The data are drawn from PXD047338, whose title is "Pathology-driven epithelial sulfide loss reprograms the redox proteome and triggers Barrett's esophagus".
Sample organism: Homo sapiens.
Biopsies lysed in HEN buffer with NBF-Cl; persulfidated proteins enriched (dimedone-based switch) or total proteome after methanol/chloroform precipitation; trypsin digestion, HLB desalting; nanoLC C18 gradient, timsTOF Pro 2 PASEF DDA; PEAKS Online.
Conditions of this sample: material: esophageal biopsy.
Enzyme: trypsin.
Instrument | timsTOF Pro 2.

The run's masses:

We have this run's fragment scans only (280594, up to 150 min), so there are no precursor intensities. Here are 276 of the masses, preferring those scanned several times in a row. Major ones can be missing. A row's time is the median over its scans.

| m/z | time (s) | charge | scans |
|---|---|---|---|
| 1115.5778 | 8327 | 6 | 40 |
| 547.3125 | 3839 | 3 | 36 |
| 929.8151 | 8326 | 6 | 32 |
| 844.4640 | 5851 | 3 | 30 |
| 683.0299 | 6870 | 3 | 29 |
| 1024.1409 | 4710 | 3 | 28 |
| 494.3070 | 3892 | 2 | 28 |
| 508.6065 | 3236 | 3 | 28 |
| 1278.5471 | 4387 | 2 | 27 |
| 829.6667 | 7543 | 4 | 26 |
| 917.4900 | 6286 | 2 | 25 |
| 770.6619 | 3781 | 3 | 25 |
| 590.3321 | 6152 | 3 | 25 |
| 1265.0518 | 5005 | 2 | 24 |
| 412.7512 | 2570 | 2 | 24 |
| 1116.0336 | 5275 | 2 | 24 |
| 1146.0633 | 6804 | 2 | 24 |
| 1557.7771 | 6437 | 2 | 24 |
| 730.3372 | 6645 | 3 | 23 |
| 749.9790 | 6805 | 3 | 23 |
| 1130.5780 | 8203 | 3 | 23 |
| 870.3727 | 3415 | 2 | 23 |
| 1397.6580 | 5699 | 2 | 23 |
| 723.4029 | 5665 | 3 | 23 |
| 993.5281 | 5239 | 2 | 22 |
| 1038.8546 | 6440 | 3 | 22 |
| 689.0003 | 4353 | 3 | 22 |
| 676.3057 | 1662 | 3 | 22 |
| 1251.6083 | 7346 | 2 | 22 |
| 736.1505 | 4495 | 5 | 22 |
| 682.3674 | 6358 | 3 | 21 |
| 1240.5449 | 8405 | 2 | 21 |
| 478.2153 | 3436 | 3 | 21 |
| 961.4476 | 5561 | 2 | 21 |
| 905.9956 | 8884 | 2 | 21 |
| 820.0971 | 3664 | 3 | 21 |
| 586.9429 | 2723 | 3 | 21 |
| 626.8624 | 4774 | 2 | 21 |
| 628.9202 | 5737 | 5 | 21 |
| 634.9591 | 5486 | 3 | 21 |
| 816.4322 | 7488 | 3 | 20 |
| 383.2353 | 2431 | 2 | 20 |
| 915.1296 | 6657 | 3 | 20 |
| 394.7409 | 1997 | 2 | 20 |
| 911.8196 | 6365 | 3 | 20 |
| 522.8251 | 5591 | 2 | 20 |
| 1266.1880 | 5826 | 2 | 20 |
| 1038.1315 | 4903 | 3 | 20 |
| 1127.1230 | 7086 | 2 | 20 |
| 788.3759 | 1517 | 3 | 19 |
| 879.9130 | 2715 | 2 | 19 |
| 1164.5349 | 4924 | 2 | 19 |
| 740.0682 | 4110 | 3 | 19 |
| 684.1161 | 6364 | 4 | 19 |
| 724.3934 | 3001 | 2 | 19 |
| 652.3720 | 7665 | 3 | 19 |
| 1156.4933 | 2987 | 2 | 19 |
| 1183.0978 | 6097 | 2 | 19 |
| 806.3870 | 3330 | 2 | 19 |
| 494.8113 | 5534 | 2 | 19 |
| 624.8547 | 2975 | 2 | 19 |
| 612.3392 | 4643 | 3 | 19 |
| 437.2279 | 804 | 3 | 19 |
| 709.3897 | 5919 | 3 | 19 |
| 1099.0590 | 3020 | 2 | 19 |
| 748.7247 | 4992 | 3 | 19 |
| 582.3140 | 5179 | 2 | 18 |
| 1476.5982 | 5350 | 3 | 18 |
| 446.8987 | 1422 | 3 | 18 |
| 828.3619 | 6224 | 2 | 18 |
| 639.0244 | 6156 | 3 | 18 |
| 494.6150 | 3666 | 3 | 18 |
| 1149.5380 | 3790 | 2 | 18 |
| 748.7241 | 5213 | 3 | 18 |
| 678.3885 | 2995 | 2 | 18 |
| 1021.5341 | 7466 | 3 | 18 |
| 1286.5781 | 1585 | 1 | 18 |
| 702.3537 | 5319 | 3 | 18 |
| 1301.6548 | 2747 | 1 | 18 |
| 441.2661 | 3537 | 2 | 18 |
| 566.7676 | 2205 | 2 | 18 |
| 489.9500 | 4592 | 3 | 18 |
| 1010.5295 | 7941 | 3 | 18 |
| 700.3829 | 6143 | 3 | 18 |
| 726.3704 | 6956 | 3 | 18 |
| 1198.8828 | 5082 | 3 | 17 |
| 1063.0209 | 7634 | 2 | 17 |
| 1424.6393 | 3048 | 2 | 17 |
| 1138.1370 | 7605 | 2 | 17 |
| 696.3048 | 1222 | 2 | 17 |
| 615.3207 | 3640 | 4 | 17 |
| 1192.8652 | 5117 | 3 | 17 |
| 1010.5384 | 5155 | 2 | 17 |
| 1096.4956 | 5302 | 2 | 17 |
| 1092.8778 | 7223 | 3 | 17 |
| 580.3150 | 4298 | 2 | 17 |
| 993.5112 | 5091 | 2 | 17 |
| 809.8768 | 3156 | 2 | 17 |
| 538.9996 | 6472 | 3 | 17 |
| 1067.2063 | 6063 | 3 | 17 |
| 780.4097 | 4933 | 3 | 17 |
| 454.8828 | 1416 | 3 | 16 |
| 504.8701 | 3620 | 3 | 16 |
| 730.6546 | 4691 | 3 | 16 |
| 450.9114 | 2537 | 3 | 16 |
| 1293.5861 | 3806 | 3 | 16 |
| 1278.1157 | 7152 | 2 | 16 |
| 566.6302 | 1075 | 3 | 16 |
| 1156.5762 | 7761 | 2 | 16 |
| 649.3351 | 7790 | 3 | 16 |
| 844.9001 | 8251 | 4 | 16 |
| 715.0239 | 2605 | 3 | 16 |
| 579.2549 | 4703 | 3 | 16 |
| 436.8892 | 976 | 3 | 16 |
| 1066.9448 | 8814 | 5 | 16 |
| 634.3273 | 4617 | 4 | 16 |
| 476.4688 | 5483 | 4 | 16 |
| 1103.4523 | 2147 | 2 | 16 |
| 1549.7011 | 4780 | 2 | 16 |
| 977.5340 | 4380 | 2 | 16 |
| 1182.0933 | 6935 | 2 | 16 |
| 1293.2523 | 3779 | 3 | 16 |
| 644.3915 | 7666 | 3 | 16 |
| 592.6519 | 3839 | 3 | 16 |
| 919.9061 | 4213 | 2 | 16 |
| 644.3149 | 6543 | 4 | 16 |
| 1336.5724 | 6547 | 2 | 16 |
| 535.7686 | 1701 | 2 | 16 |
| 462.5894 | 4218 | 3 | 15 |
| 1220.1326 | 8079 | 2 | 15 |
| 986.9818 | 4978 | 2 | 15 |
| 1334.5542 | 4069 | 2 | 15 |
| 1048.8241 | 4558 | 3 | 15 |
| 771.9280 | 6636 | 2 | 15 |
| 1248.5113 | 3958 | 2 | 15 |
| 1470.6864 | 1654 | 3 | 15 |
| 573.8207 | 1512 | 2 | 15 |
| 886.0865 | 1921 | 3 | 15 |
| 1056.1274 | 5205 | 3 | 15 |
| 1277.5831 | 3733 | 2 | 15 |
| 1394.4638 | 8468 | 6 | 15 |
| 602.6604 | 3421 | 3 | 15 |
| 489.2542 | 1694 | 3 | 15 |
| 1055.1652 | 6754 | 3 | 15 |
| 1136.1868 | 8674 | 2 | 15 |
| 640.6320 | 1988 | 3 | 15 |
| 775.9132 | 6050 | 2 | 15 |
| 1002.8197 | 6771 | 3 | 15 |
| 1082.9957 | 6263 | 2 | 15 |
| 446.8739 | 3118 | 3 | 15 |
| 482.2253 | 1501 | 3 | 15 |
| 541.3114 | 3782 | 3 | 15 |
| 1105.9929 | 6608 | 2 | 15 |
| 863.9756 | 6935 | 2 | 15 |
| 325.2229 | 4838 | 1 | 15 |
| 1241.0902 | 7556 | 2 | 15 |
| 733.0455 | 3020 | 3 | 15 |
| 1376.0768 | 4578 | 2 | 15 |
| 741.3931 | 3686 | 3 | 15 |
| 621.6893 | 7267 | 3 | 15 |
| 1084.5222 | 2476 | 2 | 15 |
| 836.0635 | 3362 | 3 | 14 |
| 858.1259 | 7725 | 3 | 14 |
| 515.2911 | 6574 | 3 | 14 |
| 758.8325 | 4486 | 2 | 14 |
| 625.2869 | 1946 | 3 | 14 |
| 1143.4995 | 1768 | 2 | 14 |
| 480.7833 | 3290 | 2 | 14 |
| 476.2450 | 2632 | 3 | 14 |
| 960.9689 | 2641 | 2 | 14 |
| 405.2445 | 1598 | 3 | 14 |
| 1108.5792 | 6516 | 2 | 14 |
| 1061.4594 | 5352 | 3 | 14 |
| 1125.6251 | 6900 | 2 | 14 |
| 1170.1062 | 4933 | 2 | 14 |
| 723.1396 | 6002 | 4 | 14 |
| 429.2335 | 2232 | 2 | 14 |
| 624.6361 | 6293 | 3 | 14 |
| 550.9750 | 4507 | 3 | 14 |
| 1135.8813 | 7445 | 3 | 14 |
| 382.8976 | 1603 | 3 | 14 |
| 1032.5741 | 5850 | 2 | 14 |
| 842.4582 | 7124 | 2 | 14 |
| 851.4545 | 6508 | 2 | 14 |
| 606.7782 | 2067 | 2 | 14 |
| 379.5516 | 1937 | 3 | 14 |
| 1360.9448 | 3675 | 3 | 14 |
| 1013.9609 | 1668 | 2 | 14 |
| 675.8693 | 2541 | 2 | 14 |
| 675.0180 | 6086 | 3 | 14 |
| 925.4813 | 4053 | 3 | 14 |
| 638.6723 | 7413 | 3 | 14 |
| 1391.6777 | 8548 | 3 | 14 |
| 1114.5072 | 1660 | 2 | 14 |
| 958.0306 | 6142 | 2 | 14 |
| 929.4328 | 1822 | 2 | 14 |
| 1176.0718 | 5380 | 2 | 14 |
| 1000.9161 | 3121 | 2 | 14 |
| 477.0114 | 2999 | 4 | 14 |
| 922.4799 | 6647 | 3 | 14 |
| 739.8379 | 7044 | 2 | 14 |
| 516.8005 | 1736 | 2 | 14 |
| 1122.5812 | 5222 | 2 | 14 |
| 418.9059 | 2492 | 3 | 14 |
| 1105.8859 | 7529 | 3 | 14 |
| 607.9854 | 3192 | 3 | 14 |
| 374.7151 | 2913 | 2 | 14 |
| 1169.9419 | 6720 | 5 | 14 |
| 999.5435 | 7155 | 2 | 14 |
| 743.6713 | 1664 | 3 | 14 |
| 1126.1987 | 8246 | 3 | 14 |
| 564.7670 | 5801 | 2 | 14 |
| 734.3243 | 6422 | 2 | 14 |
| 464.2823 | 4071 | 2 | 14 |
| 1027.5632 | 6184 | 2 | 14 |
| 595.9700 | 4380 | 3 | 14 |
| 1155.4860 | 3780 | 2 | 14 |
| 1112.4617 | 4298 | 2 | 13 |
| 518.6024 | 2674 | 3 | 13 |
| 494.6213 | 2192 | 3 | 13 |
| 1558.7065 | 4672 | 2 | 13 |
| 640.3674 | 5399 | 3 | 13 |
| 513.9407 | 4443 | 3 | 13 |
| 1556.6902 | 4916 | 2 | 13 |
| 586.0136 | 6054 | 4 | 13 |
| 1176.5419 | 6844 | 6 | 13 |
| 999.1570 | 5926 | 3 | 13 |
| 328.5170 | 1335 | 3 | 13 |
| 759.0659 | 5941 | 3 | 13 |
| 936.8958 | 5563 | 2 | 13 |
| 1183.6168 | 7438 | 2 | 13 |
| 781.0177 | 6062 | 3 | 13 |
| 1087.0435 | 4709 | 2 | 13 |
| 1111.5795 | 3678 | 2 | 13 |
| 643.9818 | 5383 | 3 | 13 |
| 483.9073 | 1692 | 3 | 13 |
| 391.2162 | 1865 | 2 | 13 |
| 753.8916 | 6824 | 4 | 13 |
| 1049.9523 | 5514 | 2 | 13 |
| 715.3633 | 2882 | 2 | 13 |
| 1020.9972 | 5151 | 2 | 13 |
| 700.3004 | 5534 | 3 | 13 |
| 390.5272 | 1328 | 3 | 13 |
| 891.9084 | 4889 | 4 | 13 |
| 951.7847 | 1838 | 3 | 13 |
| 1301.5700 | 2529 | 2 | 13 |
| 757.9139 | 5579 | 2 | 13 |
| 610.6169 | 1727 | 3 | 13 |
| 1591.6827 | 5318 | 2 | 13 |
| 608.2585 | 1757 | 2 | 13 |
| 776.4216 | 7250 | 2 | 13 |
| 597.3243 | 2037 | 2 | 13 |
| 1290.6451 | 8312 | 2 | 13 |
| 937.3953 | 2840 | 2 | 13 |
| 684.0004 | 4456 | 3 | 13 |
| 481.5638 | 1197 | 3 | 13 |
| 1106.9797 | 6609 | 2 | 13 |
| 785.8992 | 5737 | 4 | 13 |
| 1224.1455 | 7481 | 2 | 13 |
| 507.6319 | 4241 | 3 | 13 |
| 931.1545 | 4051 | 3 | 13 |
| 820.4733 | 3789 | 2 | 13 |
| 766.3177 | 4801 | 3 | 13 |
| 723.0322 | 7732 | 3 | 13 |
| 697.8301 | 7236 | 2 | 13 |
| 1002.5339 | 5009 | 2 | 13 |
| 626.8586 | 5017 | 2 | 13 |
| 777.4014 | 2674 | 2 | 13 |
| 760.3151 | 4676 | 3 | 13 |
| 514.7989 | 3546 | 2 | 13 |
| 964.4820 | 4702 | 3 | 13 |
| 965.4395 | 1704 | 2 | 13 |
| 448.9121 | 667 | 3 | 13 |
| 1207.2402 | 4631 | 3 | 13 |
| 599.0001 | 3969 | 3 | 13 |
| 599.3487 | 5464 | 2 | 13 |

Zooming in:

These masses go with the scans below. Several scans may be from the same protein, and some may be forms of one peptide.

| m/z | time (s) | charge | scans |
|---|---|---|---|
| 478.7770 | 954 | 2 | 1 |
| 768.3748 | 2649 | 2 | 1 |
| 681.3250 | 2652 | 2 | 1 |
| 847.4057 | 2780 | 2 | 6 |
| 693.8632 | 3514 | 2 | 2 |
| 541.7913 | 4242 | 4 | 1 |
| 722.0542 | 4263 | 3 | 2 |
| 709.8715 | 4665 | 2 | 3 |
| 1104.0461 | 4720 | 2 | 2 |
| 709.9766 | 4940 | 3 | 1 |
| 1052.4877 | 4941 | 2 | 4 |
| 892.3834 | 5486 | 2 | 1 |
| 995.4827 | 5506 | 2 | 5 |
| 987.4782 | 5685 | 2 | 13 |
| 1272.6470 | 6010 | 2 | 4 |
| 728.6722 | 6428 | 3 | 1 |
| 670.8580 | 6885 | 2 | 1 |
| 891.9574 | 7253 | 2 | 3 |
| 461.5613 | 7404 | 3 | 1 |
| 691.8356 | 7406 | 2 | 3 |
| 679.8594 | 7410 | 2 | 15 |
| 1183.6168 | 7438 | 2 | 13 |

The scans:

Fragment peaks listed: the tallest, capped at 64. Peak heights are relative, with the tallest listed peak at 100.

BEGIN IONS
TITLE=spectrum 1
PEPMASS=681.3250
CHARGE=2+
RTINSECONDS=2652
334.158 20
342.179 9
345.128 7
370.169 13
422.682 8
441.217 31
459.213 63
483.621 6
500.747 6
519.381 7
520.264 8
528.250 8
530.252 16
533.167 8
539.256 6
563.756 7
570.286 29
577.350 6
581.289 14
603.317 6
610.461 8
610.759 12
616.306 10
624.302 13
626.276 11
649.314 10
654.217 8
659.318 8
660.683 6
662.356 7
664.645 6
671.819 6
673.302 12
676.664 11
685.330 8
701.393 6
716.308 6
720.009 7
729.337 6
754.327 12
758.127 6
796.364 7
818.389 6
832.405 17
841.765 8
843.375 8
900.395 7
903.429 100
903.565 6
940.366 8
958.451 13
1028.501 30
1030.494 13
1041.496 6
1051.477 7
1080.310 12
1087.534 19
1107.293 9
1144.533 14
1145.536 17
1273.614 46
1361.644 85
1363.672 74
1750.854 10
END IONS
Best hit: FWKGPSEAPSGQA
Conf.: near certain
Other contenders: none in contention
From: Dipeptidyl peptidase 3 (DPP3, Q9NY33)
Marked peaks: 459.21 y5, 530.25 y6, 843.38 y9, 900.40 y10, 1028.50 y11, 334.16 b2, 832.41 b7, 903.43 b8, 500.75 b9^2+, 1087.53 b10, 1144.53 b11, 441.22 y5-H2O, 685.33 b6-H2O, 563.76 b11-H2O^2+, 1361.64 precursor, 370.17 int(PSGQ), 1145.54 b11 isotope

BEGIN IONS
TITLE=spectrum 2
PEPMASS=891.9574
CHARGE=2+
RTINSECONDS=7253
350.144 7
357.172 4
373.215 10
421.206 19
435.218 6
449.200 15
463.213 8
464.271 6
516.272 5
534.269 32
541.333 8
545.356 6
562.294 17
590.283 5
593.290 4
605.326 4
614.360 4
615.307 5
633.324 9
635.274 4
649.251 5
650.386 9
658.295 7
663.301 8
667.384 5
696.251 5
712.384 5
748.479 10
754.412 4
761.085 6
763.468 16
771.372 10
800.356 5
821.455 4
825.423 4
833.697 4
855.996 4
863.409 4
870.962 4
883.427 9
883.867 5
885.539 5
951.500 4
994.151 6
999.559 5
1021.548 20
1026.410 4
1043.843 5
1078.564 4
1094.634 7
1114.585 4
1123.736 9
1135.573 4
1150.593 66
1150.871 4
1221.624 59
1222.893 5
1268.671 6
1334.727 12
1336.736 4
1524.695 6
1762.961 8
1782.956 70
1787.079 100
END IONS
Best hit: VSDFLAEEEINYILK
Conf.: very likely
Other contenders: none in contention
From: Protein FAM83B (FAM83B, Q5T0W9)
Marked peaks: 650.39 y5, 763.47 y6, 1021.55 y8, 1150.59 y9, 1221.62 y10, 1334.73 y11, 449.20 b4, 562.29 b5, 633.32 b6, 615.31 b6-H2O, 421.21 a4, 605.33 a6, 463.21 int(SDFL)

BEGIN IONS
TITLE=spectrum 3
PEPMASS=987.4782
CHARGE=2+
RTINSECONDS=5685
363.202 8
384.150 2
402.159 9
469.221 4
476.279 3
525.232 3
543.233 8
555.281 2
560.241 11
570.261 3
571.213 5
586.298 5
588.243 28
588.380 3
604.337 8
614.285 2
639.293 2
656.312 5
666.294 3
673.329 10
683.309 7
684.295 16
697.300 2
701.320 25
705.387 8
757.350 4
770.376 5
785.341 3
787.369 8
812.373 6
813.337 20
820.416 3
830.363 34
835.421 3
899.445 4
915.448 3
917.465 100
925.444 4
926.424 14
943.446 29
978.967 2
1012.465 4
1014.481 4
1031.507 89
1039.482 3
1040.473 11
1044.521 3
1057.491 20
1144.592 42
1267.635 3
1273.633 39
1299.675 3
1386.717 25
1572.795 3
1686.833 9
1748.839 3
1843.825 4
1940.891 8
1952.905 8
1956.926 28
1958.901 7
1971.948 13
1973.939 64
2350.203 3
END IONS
Best hit: DTANWLEINPDTGAISTR
Conf.: near certain
Other contenders: none in contention
From: Cadherin-1 (CDH1, P12830)
Marked peaks: 363.20 y3, 476.28 y4, 604.34 y6, 705.39 y7, 820.42 y8, 917.47 y9, 1031.51 y10, 1144.59 y11, 1273.63 y12, 1386.72 y13, 1572.80 y14, 1686.83 y15, 402.16 b4, 588.24 b5, 701.32 b6, 830.36 b7, 943.45 b8, 1057.49 b9, 899.45 y9-H2O, 1014.48 y10-NH3, 384.15 b4-H2O, 571.21 b5-NH3, 683.31 b6-H2O, 684.30 b6-NH3, 813.34 b7-NH3, 925.44 b8-H2O, 926.42 b8-NH3, 1039.48 b9-H2O, 1040.47 b9-NH3, 560.24 a5, 673.33 a6, 915.45 a8, 978.97 precursor-NH3^2+, 1973.94 precursor

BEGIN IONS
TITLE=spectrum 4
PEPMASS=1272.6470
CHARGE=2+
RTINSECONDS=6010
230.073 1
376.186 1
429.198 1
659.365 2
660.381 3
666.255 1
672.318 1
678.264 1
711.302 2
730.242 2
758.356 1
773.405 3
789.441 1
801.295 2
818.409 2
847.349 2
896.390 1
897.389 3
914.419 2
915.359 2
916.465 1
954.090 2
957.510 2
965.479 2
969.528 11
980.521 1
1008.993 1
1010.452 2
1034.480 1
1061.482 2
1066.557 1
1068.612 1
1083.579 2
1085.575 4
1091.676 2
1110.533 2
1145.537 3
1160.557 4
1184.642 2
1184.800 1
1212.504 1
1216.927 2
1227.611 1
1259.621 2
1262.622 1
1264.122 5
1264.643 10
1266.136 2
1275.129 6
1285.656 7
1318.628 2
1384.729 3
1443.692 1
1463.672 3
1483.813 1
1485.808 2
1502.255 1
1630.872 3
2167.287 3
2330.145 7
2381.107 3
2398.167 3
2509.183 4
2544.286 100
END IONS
Best hit: TILNDDGGQFVVTTNPVNNDGILK
Conf.: near certain
Other contenders: none in contention
From: Cadherin-1 (CDH1, P12830)
Marked peaks: 659.37 y6, 773.41 y7, 969.53 y9, 1083.58 y10, 1184.64 y11, 1285.66 y12, 1384.73 y13, 1483.81 y14, 1630.87 y15, 2330.15 y22, 672.32 b6, 914.42 b9, 1061.48 b10, 1160.56 b11, 1259.62 b12, 2398.17 b23, 1066.56 y10-NH3, 896.39 b9-H2O, 897.39 b9-NH3, 1443.69 b14-H2O, 2381.11 b23-NH3, 1264.12 precursor-NH3^2+, 2544.29 precursor

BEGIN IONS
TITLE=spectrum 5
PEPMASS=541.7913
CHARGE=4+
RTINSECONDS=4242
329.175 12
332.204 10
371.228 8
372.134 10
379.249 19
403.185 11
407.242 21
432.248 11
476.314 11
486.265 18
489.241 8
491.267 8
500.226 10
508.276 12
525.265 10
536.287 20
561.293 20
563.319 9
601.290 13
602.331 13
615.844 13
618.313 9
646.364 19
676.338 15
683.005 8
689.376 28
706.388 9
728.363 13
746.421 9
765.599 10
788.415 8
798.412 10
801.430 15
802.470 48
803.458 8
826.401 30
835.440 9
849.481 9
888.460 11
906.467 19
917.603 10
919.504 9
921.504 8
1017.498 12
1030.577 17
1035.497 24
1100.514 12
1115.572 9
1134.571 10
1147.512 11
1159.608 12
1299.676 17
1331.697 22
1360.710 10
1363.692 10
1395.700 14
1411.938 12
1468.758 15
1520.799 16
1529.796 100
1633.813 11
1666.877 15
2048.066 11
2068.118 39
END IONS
Best hit: VEGIVHPTTAEIDLKEDIGK
Conf.: near certain
Other contenders: none in contention
From: Core histone macro-H2A.2 (MACROH2A2, Q9P0M6)
Marked peaks: 432.25 y4, 561.29 y5, 689.38 y6, 802.47 y7, 1030.58 y9, 1159.61 y10, 615.84 y11^2+, 1331.70 y12, 1529.80 y14, 1666.88 y15, 1134.57 b11, 2048.07 y19-NH3, 371.23 int(LKE), 403.19 int(TTAE), 407.24 int(GIVH)

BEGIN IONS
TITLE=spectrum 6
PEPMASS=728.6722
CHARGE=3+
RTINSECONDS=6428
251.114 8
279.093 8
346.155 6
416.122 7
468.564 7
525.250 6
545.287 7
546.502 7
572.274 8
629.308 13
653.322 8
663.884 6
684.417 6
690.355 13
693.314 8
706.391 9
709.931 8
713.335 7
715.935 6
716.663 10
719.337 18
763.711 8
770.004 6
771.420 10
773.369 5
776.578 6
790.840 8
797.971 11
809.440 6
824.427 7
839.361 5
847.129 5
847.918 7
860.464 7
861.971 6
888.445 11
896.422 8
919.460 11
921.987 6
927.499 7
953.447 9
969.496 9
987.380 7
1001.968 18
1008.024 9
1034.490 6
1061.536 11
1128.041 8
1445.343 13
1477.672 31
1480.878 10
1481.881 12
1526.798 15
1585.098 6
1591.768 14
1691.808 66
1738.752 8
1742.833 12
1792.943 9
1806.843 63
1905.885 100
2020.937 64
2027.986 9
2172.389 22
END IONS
Best hit: YDVDTLDM(ox)VFLDHWKDR
Conf.: very likely
Other contenders: none in contention
From: Catechol O-methyltransferase (COMT, P21964)
Marked peaks: 969.50 y7, 1477.67 y11, 1691.81 y13, 1806.84 y14, 1905.89 y15, 953.45 y15^2+, 2020.94 y16, 279.09 b2, 790.84 b13^2+, 839.36 y6-NH3, 1742.83 y14-CH4SO, 1001.97 y16-H2O^2+

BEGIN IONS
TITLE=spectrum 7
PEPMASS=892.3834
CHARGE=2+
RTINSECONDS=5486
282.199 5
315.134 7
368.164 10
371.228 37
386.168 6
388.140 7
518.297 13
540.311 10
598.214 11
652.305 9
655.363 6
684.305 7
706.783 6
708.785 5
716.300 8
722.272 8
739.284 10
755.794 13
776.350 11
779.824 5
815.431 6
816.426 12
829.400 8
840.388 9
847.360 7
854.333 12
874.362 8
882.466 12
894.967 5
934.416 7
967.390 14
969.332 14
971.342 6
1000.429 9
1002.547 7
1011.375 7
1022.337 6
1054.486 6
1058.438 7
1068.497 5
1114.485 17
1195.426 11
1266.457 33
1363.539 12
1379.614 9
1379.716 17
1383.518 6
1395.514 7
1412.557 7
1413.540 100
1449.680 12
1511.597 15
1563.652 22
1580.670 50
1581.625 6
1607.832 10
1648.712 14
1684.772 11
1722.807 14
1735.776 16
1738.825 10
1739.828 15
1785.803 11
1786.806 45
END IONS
Best hit: SSASAPDVDDPEAFPALA and an aluminium ion in place of three protons (+23.958 Da), position not fixed by the fragments
Conf.: toss-up
Other contenders: none in contention
From: SERPINE1 mRNA-binding protein 1 (SERBP1, Q8NC51), if the peptide is right
Marked peaks: 371.23 y4, 518.30 y5, 815.43 y8, 739.28 b8, 969.33 b10, 1195.43 b12, 1266.46 b13, 1413.54 b14, 1581.63 b16, 315.13 b4-H2O, 386.17 b5-H2O, 1395.51 b14-H2O

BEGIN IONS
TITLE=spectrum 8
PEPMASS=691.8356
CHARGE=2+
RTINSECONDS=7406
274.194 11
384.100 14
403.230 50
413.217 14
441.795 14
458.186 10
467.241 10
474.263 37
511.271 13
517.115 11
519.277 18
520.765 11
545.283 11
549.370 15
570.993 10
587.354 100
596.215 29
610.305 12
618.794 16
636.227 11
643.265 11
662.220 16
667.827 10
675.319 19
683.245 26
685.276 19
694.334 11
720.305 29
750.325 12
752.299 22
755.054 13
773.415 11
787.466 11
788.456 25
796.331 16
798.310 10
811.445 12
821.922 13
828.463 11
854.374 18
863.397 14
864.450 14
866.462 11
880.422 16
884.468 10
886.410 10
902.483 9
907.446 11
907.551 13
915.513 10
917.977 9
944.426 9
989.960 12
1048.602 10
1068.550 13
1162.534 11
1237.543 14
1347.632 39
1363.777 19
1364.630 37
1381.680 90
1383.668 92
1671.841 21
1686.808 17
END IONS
Best hit: DLDLDSIIAEVR + an aluminium ion in place of three protons (+23.958 Da) (site open)
Conf.: very likely
Other contenders: none in contention
From: Keratin, type II cytoskeletal 72 (KRT72, Q14CN4) (or a close relative), a common contaminant
Marked peaks: 403.23 y3, 474.26 y4, 587.35 y5, 787.47 y7, 902.48 y8, 596.22 b5, 683.25 b6, 796.33 b7

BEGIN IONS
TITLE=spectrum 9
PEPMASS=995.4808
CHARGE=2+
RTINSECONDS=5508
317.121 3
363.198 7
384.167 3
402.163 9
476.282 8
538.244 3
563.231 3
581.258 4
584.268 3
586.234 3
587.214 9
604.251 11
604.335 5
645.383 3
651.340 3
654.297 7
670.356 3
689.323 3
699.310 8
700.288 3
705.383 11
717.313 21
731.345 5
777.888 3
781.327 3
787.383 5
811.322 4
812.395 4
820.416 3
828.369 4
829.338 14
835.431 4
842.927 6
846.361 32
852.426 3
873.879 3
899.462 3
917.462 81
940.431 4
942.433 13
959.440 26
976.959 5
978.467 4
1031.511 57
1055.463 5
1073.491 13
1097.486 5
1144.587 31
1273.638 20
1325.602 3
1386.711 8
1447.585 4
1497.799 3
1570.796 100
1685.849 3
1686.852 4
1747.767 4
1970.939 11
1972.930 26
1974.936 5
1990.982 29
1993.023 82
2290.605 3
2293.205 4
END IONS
Compared with scan 3, this peptide measures about 16.01 Da heavier. Recurring here: scan 3's y6, y7, y8, y9, y10, y11, y12 and y13. Moved by the same mass: that scan's b6 to 717.31, b7 to 846.36, b8 to 959.44, b9 to 1073.49.
Best hit: DTANW(ox)LEINPDTGAISTR
Conf.: likely
Other contenders: none in contention
From: Cadherin-1 (CDH1, P12830), if the peptide is right
Marked peaks: 363.20 y3, 476.28 y4, 604.34 y6, 705.38 y7, 820.42 y8, 917.46 y9, 1031.51 y10, 1144.59 y11, 1273.64 y12, 1386.71 y13, 402.16 b4, 717.31 b6, 846.36 b7, 959.44 b8, 1073.49 b9, 899.46 y9-H2O, 1570.80 y14-H2O, 842.93 y15-H2O^2+, 586.23 b5-H2O, 587.21 b5-NH3, 699.31 b6-H2O, 700.29 b6-NH3, 829.34 b7-NH3, 942.43 b8-NH3, 1055.46 b9-H2O, 689.32 a6, 317.12 int(NW(ox))

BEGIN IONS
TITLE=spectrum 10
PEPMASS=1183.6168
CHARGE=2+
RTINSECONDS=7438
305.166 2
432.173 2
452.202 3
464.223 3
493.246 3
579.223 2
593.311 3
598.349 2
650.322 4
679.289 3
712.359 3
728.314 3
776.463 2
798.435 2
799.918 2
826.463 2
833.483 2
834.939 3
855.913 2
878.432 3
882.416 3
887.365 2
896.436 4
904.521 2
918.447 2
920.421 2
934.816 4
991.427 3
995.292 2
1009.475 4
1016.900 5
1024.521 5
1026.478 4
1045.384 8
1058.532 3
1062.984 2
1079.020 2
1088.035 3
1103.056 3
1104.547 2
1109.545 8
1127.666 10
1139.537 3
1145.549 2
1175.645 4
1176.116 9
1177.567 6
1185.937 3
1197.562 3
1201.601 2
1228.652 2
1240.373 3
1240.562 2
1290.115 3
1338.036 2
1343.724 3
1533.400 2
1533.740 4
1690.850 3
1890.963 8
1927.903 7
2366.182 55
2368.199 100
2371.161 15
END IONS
Best hit: VFYSITGQGADTPPVGVFIIER
Conf.: very likely
Other contenders: none in contention
From: Cadherin-1 (CDH1, P12830)
Marked peaks: 776.46 y6, 833.48 y7, 799.92 y15^2+, 896.44 b8, 1024.52 b10, 1139.54 b11, 1240.56 b12, 1533.74 b15, 878.43 b8-H2O

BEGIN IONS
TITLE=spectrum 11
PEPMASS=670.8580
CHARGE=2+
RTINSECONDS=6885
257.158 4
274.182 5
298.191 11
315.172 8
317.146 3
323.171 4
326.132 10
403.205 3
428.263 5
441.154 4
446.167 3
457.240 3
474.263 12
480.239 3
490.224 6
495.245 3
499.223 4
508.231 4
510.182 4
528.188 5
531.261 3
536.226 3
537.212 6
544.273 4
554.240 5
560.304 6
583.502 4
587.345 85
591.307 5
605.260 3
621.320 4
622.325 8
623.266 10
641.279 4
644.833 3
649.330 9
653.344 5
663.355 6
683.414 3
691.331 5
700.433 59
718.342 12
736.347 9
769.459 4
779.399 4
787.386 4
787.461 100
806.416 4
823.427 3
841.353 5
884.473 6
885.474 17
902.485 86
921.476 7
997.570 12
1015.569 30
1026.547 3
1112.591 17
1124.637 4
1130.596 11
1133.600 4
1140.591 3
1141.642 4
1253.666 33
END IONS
Best hit: D(-h2o)LDLDSIIAEVR
Conf.: toss-up
Other contenders: DLD(-h2o)LDSIIAEVR (toss-up)
The doubt is over which residue is modified.
From: Keratin, type II cytoskeletal 72 (KRT72, Q14CN4) (or a close relative), a common contaminant
Marked peaks for the first candidate: 274.18 y2, 474.26 y4, 587.35 y5, 700.43 y6, 787.46 y7, 902.49 y8, 1015.57 y9, 1130.60 y10, 326.13 b3, 554.24 b5, 641.28 b6, 257.16 y2-NH3, 457.24 y4-NH3, 884.47 y8-H2O, 997.57 y9-H2O, 1112.59 y10-H2O, 536.23 b5-H2O, 623.27 b6-H2O, 736.35 b7-H2O

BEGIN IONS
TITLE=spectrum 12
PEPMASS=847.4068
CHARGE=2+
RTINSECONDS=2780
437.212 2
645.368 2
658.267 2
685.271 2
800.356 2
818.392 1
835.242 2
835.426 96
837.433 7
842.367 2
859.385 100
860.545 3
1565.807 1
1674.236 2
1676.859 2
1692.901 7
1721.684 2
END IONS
Best hit: unidentified

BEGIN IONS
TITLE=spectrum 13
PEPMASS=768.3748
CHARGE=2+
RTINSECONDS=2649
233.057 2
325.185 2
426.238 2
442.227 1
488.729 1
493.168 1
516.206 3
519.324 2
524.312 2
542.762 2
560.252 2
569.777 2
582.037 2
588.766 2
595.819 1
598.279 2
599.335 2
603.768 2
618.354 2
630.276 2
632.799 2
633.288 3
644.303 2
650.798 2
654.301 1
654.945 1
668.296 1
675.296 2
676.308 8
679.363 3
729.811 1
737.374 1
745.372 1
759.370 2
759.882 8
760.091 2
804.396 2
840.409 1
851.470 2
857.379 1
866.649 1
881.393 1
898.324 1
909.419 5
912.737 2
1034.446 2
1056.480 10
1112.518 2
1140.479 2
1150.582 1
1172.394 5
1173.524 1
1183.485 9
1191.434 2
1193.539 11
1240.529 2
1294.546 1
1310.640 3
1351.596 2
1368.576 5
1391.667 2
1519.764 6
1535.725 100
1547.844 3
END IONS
Best hit: AISAHFDDSSASSLK
Conf.: very likely
Other contenders: none in contention
From: Core histone macro-H2A.2 (MACROH2A2, Q9P0M6)
Marked peaks: 679.36 y7, 909.42 y9, 1056.48 y10, 1193.54 y11, 632.80 y12^2+, 1351.60 y13, 676.31 y13^2+, 857.38 b8, 588.77 y11-NH3^2+, 325.19 b4-H2O, 759.37 precursor-H2O^2+, 1535.73 precursor

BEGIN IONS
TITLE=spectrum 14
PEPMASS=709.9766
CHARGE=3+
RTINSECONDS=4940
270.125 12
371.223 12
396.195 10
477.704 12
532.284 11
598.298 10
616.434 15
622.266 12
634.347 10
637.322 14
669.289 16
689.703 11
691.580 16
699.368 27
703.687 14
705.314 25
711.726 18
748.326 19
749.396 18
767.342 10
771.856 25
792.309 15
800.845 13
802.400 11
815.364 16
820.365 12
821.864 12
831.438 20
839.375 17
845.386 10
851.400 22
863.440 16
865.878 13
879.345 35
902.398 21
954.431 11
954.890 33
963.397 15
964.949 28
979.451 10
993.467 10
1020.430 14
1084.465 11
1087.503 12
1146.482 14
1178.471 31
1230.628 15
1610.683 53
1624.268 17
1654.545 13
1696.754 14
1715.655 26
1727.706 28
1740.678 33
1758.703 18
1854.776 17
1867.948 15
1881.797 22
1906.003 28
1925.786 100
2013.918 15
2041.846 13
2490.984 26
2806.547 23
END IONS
Best hit: TDKSSASAPDVDDPEAFPALA + an aluminium ion in place of three protons (+23.958 Da) (site open)
Conf.: toss-up
Other contenders: none in contention
From: SERPINE1 mRNA-binding protein 1 (SERBP1, Q8NC51), if the peptide is right
Marked peaks: 371.22 y4, 839.38 y8, 954.43 y9, 1696.75 y17, 845.39 b9, 879.35 b17^2+, 1854.78 b18, 1925.79 b19, 963.40 b19^2+, 1740.68 b17-NH3, 954.89 b19-NH3^2+

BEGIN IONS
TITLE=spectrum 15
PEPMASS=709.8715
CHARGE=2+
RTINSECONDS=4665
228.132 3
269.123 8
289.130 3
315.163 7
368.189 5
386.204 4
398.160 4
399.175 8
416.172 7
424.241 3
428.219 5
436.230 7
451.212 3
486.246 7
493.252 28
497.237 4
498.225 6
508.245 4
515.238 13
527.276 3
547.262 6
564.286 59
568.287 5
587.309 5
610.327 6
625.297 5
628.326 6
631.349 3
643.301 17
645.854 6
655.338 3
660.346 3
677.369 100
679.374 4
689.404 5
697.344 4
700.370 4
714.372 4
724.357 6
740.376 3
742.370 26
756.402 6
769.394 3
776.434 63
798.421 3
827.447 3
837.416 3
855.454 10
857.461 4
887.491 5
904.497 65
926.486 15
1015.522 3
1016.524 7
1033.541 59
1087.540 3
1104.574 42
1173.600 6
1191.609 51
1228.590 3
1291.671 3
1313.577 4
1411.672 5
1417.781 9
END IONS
Best hit: GAVSAEQVIAGFNR
Conf.: near certain
Other contenders: none in contention
From: Prefoldin subunit 2 (PFDN2, Q9UHV9)
Marked peaks: 436.23 y3, 493.25 y4, 564.29 y5, 677.37 y6, 776.43 y7, 904.50 y8, 1033.54 y9, 1104.57 y10, 1191.61 y11, 645.85 y12^2+, 228.13 b3, 315.16 b4, 386.20 b5, 515.24 b6, 643.30 b7, 742.37 b8, 855.45 b9, 926.49 b10, 547.26 y5-NH3, 660.35 y6-NH3, 1015.52 y9-H2O, 1016.52 y9-NH3, 1087.54 y10-NH3, 1173.60 y11-H2O, 587.31 y11-H2O^2+, 368.19 b5-H2O, 497.24 b6-H2O, 625.30 b7-H2O, 724.36 b8-H2O, 714.37 a8

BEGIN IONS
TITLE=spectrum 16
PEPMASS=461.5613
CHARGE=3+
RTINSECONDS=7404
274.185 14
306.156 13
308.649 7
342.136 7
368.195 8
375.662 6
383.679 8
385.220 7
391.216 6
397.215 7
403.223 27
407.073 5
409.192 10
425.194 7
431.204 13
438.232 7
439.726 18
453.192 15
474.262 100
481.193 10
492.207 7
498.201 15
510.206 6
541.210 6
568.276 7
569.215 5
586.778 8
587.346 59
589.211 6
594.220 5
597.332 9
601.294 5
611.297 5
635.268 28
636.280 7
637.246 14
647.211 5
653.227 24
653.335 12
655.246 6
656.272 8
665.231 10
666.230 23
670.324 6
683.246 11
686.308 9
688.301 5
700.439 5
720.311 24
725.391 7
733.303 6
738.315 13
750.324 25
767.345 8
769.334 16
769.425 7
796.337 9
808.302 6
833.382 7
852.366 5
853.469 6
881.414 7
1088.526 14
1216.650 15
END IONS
The same neutral mass as scan 8, in a different charge state and at about the same time. A modification may sit on another residue here, which would move the fragments between the two sites. Shared peaks include scan 8's b6, b7, y3, y4 and y5.
Best hit: DLDLDSIIAEVR with an aluminium ion in place of three protons (+23.958 Da); the site is not settled
Conf.: very likely
Other contenders: none in contention
From: Keratin, type II cytoskeletal 72 (KRT72, Q14CN4) (or a close relative), a common contaminant
Marked peaks: 274.19 y2, 403.22 y3, 474.26 y4, 587.35 y5, 700.44 y6, 481.19 b4, 683.25 b6, 796.34 b7, 385.22 y3-H2O, 665.23 b6-H2O, 453.19 a4, 655.25 a6

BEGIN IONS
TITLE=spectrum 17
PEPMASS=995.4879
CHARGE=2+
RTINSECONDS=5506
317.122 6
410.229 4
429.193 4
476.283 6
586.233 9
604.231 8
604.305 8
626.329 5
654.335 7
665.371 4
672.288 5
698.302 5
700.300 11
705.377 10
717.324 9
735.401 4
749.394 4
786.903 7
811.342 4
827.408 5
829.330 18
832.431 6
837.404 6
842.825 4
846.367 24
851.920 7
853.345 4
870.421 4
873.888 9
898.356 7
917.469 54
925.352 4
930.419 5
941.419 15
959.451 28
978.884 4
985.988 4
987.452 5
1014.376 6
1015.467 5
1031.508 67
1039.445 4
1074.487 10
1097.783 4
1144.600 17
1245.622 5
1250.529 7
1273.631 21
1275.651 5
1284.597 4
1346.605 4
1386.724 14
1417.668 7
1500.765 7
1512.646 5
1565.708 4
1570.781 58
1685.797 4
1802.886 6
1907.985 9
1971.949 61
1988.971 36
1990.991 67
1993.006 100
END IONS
Best hit: DTANW(ox)LEINPDTGAISTR
Conf.: long shot
Other contenders: none in contention
From: Cadherin-1 (CDH1, P12830), if the peptide is right
Marked peaks: 476.28 y4, 705.38 y7, 917.47 y9, 1031.51 y10, 1144.60 y11, 1273.63 y12, 1386.72 y13, 851.92 y15^2+, 604.23 b5, 717.32 b6, 846.37 b7, 959.45 b8, 1570.78 y14-H2O, 1685.80 y15-NH3, 586.23 b5-H2O, 700.30 b6-NH3, 829.33 b7-NH3, 941.42 b8-H2O, 317.12 int(NW(ox))

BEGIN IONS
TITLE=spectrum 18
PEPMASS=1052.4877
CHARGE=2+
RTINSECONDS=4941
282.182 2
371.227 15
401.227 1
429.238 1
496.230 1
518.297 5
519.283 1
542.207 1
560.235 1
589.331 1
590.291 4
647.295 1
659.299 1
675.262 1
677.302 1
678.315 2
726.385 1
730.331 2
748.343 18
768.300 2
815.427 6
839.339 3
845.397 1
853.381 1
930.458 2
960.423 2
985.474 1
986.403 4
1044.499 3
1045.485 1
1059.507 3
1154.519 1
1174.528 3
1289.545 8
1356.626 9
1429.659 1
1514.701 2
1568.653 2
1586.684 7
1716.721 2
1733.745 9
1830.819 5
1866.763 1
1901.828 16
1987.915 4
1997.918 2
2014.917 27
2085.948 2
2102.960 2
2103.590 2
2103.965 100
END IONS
Best hit: TDKSSASAPDVDDPEAFPALA
Conf.: near certain
Other contenders: none in contention
From: SERPINE1 mRNA-binding protein 1 (SERBP1, Q8NC51)
Marked peaks: 371.23 y4, 518.30 y5, 589.33 y6, 815.43 y8, 930.46 y9, 1045.49 y10, 1356.63 y13, 1514.70 y15, 677.30 b7, 748.34 b8, 845.40 b9, 960.42 b10, 1059.51 b11, 1174.53 b12, 1289.55 b13, 1586.68 b16, 1733.75 b17, 1830.82 b18, 1901.83 b19, 2014.92 b20, 659.30 b7-H2O, 730.33 b8-H2O, 1568.65 b16-H2O, 1716.72 b17-NH3, 1997.92 b20-NH3, 2103.97 precursor, 282.18 int(PAL), 542.21 int(PDVDD)

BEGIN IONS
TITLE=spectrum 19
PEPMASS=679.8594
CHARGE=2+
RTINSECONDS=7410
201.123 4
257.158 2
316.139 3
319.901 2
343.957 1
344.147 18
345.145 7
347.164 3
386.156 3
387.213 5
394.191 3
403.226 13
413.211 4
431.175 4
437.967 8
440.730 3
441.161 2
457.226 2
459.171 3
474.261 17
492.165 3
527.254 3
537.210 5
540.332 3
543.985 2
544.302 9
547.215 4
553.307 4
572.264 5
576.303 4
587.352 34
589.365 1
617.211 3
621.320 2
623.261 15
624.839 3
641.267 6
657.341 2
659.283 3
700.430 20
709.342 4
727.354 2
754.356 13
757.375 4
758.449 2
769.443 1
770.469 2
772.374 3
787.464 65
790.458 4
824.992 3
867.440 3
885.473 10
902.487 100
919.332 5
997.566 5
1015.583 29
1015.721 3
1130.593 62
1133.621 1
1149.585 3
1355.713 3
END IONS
Compared with scan 8, this peptide measures about 23.95 Da lighter. Shared peaks include that scan's y3, y4, y5, y7 and y8. Shifted by that mass: scan 8's b5 to 572.26, b6 to 659.28, b7 to 772.37.
Best hit: DLDLDSIIAEVR
Conf.: near certain
Other contenders: none in contention
From: Keratin, type II cytoskeletal 72 (KRT72, Q14CN4) (or a close relative), a common contaminant
Marked peaks: 403.23 y3, 474.26 y4, 587.35 y5, 700.43 y6, 787.46 y7, 902.49 y8, 1015.58 y9, 1130.59 y10, 344.15 b3, 457.23 b4, 572.26 b5, 659.28 b6, 772.37 b7, 885.47 b8, 257.16 y2-NH3, 769.44 y7-H2O, 997.57 y9-H2O, 641.27 b6-H2O, 754.36 b7-H2O, 867.44 b8-H2O, 201.12 a2, 431.18 int(DLDS)

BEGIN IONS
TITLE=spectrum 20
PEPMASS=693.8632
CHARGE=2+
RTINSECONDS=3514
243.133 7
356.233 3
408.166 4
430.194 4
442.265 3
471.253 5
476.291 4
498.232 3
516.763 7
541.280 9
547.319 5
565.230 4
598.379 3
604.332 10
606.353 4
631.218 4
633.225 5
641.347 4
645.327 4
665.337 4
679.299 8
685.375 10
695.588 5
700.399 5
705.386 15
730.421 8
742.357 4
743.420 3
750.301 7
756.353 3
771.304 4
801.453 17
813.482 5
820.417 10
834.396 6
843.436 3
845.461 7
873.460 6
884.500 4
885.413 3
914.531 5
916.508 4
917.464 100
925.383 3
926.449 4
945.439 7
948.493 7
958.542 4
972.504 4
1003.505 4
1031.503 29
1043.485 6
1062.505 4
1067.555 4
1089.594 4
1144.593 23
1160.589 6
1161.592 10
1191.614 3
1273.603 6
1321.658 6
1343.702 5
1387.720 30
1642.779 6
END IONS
Against scan 3, this peptide measures about 587.23 Da lighter. The peaks in common include scan 3's y6, y7, y8, y9, y10 and y11. Shifted by that mass: scan 3's b7 to 243.13 (b2 here).
Best hit: LEINPDTGAISTR
Conf.: near certain
Other contenders: none in contention
From: Cadherin-1 (CDH1, P12830)
Marked peaks: 547.32 y5, 604.33 y6, 705.39 y7, 820.42 y8, 917.46 y9, 1031.50 y10, 1144.59 y11, 243.13 b2

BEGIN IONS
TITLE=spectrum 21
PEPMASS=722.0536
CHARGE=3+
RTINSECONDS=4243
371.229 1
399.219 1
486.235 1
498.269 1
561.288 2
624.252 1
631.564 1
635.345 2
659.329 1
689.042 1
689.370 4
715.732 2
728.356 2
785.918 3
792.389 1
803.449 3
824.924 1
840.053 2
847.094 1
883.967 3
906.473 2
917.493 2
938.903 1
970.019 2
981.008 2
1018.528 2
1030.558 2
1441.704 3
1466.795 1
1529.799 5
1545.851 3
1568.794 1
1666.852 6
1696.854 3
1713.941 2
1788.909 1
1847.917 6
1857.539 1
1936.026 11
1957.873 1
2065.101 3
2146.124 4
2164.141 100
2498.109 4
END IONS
Same neutral mass as scan 5, in a different charge state and at about the same time. The peaks in common include that scan's y5, y6, y9, y14 and y15.
Best hit: VEGIVHPTTAEIDLKEDIGK
Conf.: near certain
Other contenders: none in contention
From: Core histone macro-H2A.2 (MACROH2A2, Q9P0M6)
Marked peaks: 561.29 y5, 689.37 y6, 917.49 y8, 1030.56 y9, 1529.80 y14, 1666.85 y15, 1936.03 y18, 2065.10 y19, 399.22 b4, 635.35 b6, 1847.92 b17, 981.01 b18^2+, 824.92 y15-H2O^2+, 371.23 a4, 2164.14 precursor

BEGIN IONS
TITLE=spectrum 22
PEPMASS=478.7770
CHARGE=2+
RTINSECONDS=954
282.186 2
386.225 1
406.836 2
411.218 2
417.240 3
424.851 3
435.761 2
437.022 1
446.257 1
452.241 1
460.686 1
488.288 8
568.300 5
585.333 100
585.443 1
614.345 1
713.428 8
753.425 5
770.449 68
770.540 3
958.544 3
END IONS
Best hit: SVGKPALER
Conf.: near certain
Other contenders: none in contention
From: Dipeptidyl peptidase 3 (DPP3, Q9NY33)
Marked peaks: 417.24 y3, 585.33 y5, 713.43 y6, 770.45 y7, 753.43 y7-NH3

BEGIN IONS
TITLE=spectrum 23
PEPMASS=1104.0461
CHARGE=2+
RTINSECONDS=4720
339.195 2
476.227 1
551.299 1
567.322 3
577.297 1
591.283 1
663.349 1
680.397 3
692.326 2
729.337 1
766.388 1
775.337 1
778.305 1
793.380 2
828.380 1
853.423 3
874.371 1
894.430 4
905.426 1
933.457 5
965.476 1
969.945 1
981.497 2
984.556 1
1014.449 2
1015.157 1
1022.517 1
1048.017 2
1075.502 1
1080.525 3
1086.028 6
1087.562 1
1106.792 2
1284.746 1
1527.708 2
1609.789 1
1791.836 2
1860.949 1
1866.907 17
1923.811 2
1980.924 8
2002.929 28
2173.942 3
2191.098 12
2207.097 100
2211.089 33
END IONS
Best hit: ILDPQINNNFGQSNTYQLK
Conf.: very likely
Other contenders: none in contention
From: Transmembrane protease serine 11A (TMPRSS11A, Q6ZMR5)
Marked peaks: 981.50 y8, 1527.71 y13, 933.46 y16^2+, 1980.92 y17, 567.32 b5, 680.40 b6, 1022.52 b9, 2207.10 precursor

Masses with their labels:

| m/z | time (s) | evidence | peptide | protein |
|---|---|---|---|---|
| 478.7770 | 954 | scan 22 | SVGKPALER | DPP3 |
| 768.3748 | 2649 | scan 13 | AISAHFDDSSASSLK | MACROH2A2 |
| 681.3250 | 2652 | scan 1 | FWKGPSEAPSGQA | DPP3 |
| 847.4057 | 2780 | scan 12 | unknown | - |
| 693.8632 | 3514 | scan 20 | LEINPDTGAISTR | CDH1 |
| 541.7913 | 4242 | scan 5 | VEGIVHPTTAEIDLKEDIGK | MACROH2A2 |
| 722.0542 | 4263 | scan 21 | VEGIVHPTTAEIDLKEDIGK | MACROH2A2 |
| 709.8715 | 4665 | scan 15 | GAVSAEQVIAGFNR | PFDN2 |
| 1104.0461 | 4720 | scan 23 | ILDPQINNNFGQSNTYQLK | TMPRSS11A |
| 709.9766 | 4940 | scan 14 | TDKSSASAPDVDDPEAFPALA plus an aluminium ion in place of three protons (+23.958 Da), site not determined (only a guess) | SERBP1, if the peptide is right |
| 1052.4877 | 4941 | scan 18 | TDKSSASAPDVDDPEAFPALA | SERBP1 |
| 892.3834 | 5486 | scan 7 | SSASAPDVDDPEAFPALA and an aluminium ion in place of three protons (+23.958 Da), position not fixed by the fragments (only a guess) | SERBP1, if the peptide is right |
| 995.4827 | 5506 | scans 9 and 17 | DTANW(ox)LEINPDTGAISTR (uncertain) | CDH1, if the peptide is right |
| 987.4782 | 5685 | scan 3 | DTANWLEINPDTGAISTR | CDH1 |
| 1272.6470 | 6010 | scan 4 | TILNDDGGQFVVTTNPVNNDGILK | CDH1 |
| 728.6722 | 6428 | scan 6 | YDVDTLDM(ox)VFLDHWKDR | COMT |
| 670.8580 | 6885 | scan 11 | D(-h2o)LDLDSIIAEVR (site uncertain) | KRT72 (or a close relative), a contaminant |
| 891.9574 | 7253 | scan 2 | VSDFLAEEEINYILK | FAM83B |
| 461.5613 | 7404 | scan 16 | DLDLDSIIAEVR + an aluminium ion in place of three protons (+23.958 Da) (site open) | KRT72 (or a close relative), a contaminant |
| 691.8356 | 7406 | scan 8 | DLDLDSIIAEVR + an aluminium ion in place of three protons (+23.958 Da) (site open) | KRT72 (or a close relative), a contaminant |
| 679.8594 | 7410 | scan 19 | DLDLDSIIAEVR | KRT72 (or a close relative), a contaminant |
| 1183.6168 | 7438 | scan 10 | VFYSITGQGADTPPVGVFIIER | CDH1 |

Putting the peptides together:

- Scans 1 and 22: 2 peptides of Dipeptidyl peptidase 3 (DPP3, Q9NY33). These scans cover residues 612-620 and 725-737 of its 737 residues.
- Scans 3, 4, 10 and 20: 4 peptides of Cadherin-1 (CDH1, P12830). These scans cover residues 188-209, 414-437 and 528-545 of its 882 residues. Scans 9 and 17 may belong here too.
- Scans 5, 13 and 21: 2 peptides of Core histone macro-H2A.2 (MACROH2A2, Q9P0M6). These scans cover residues 212-231 and 333-347 of its 372 residues.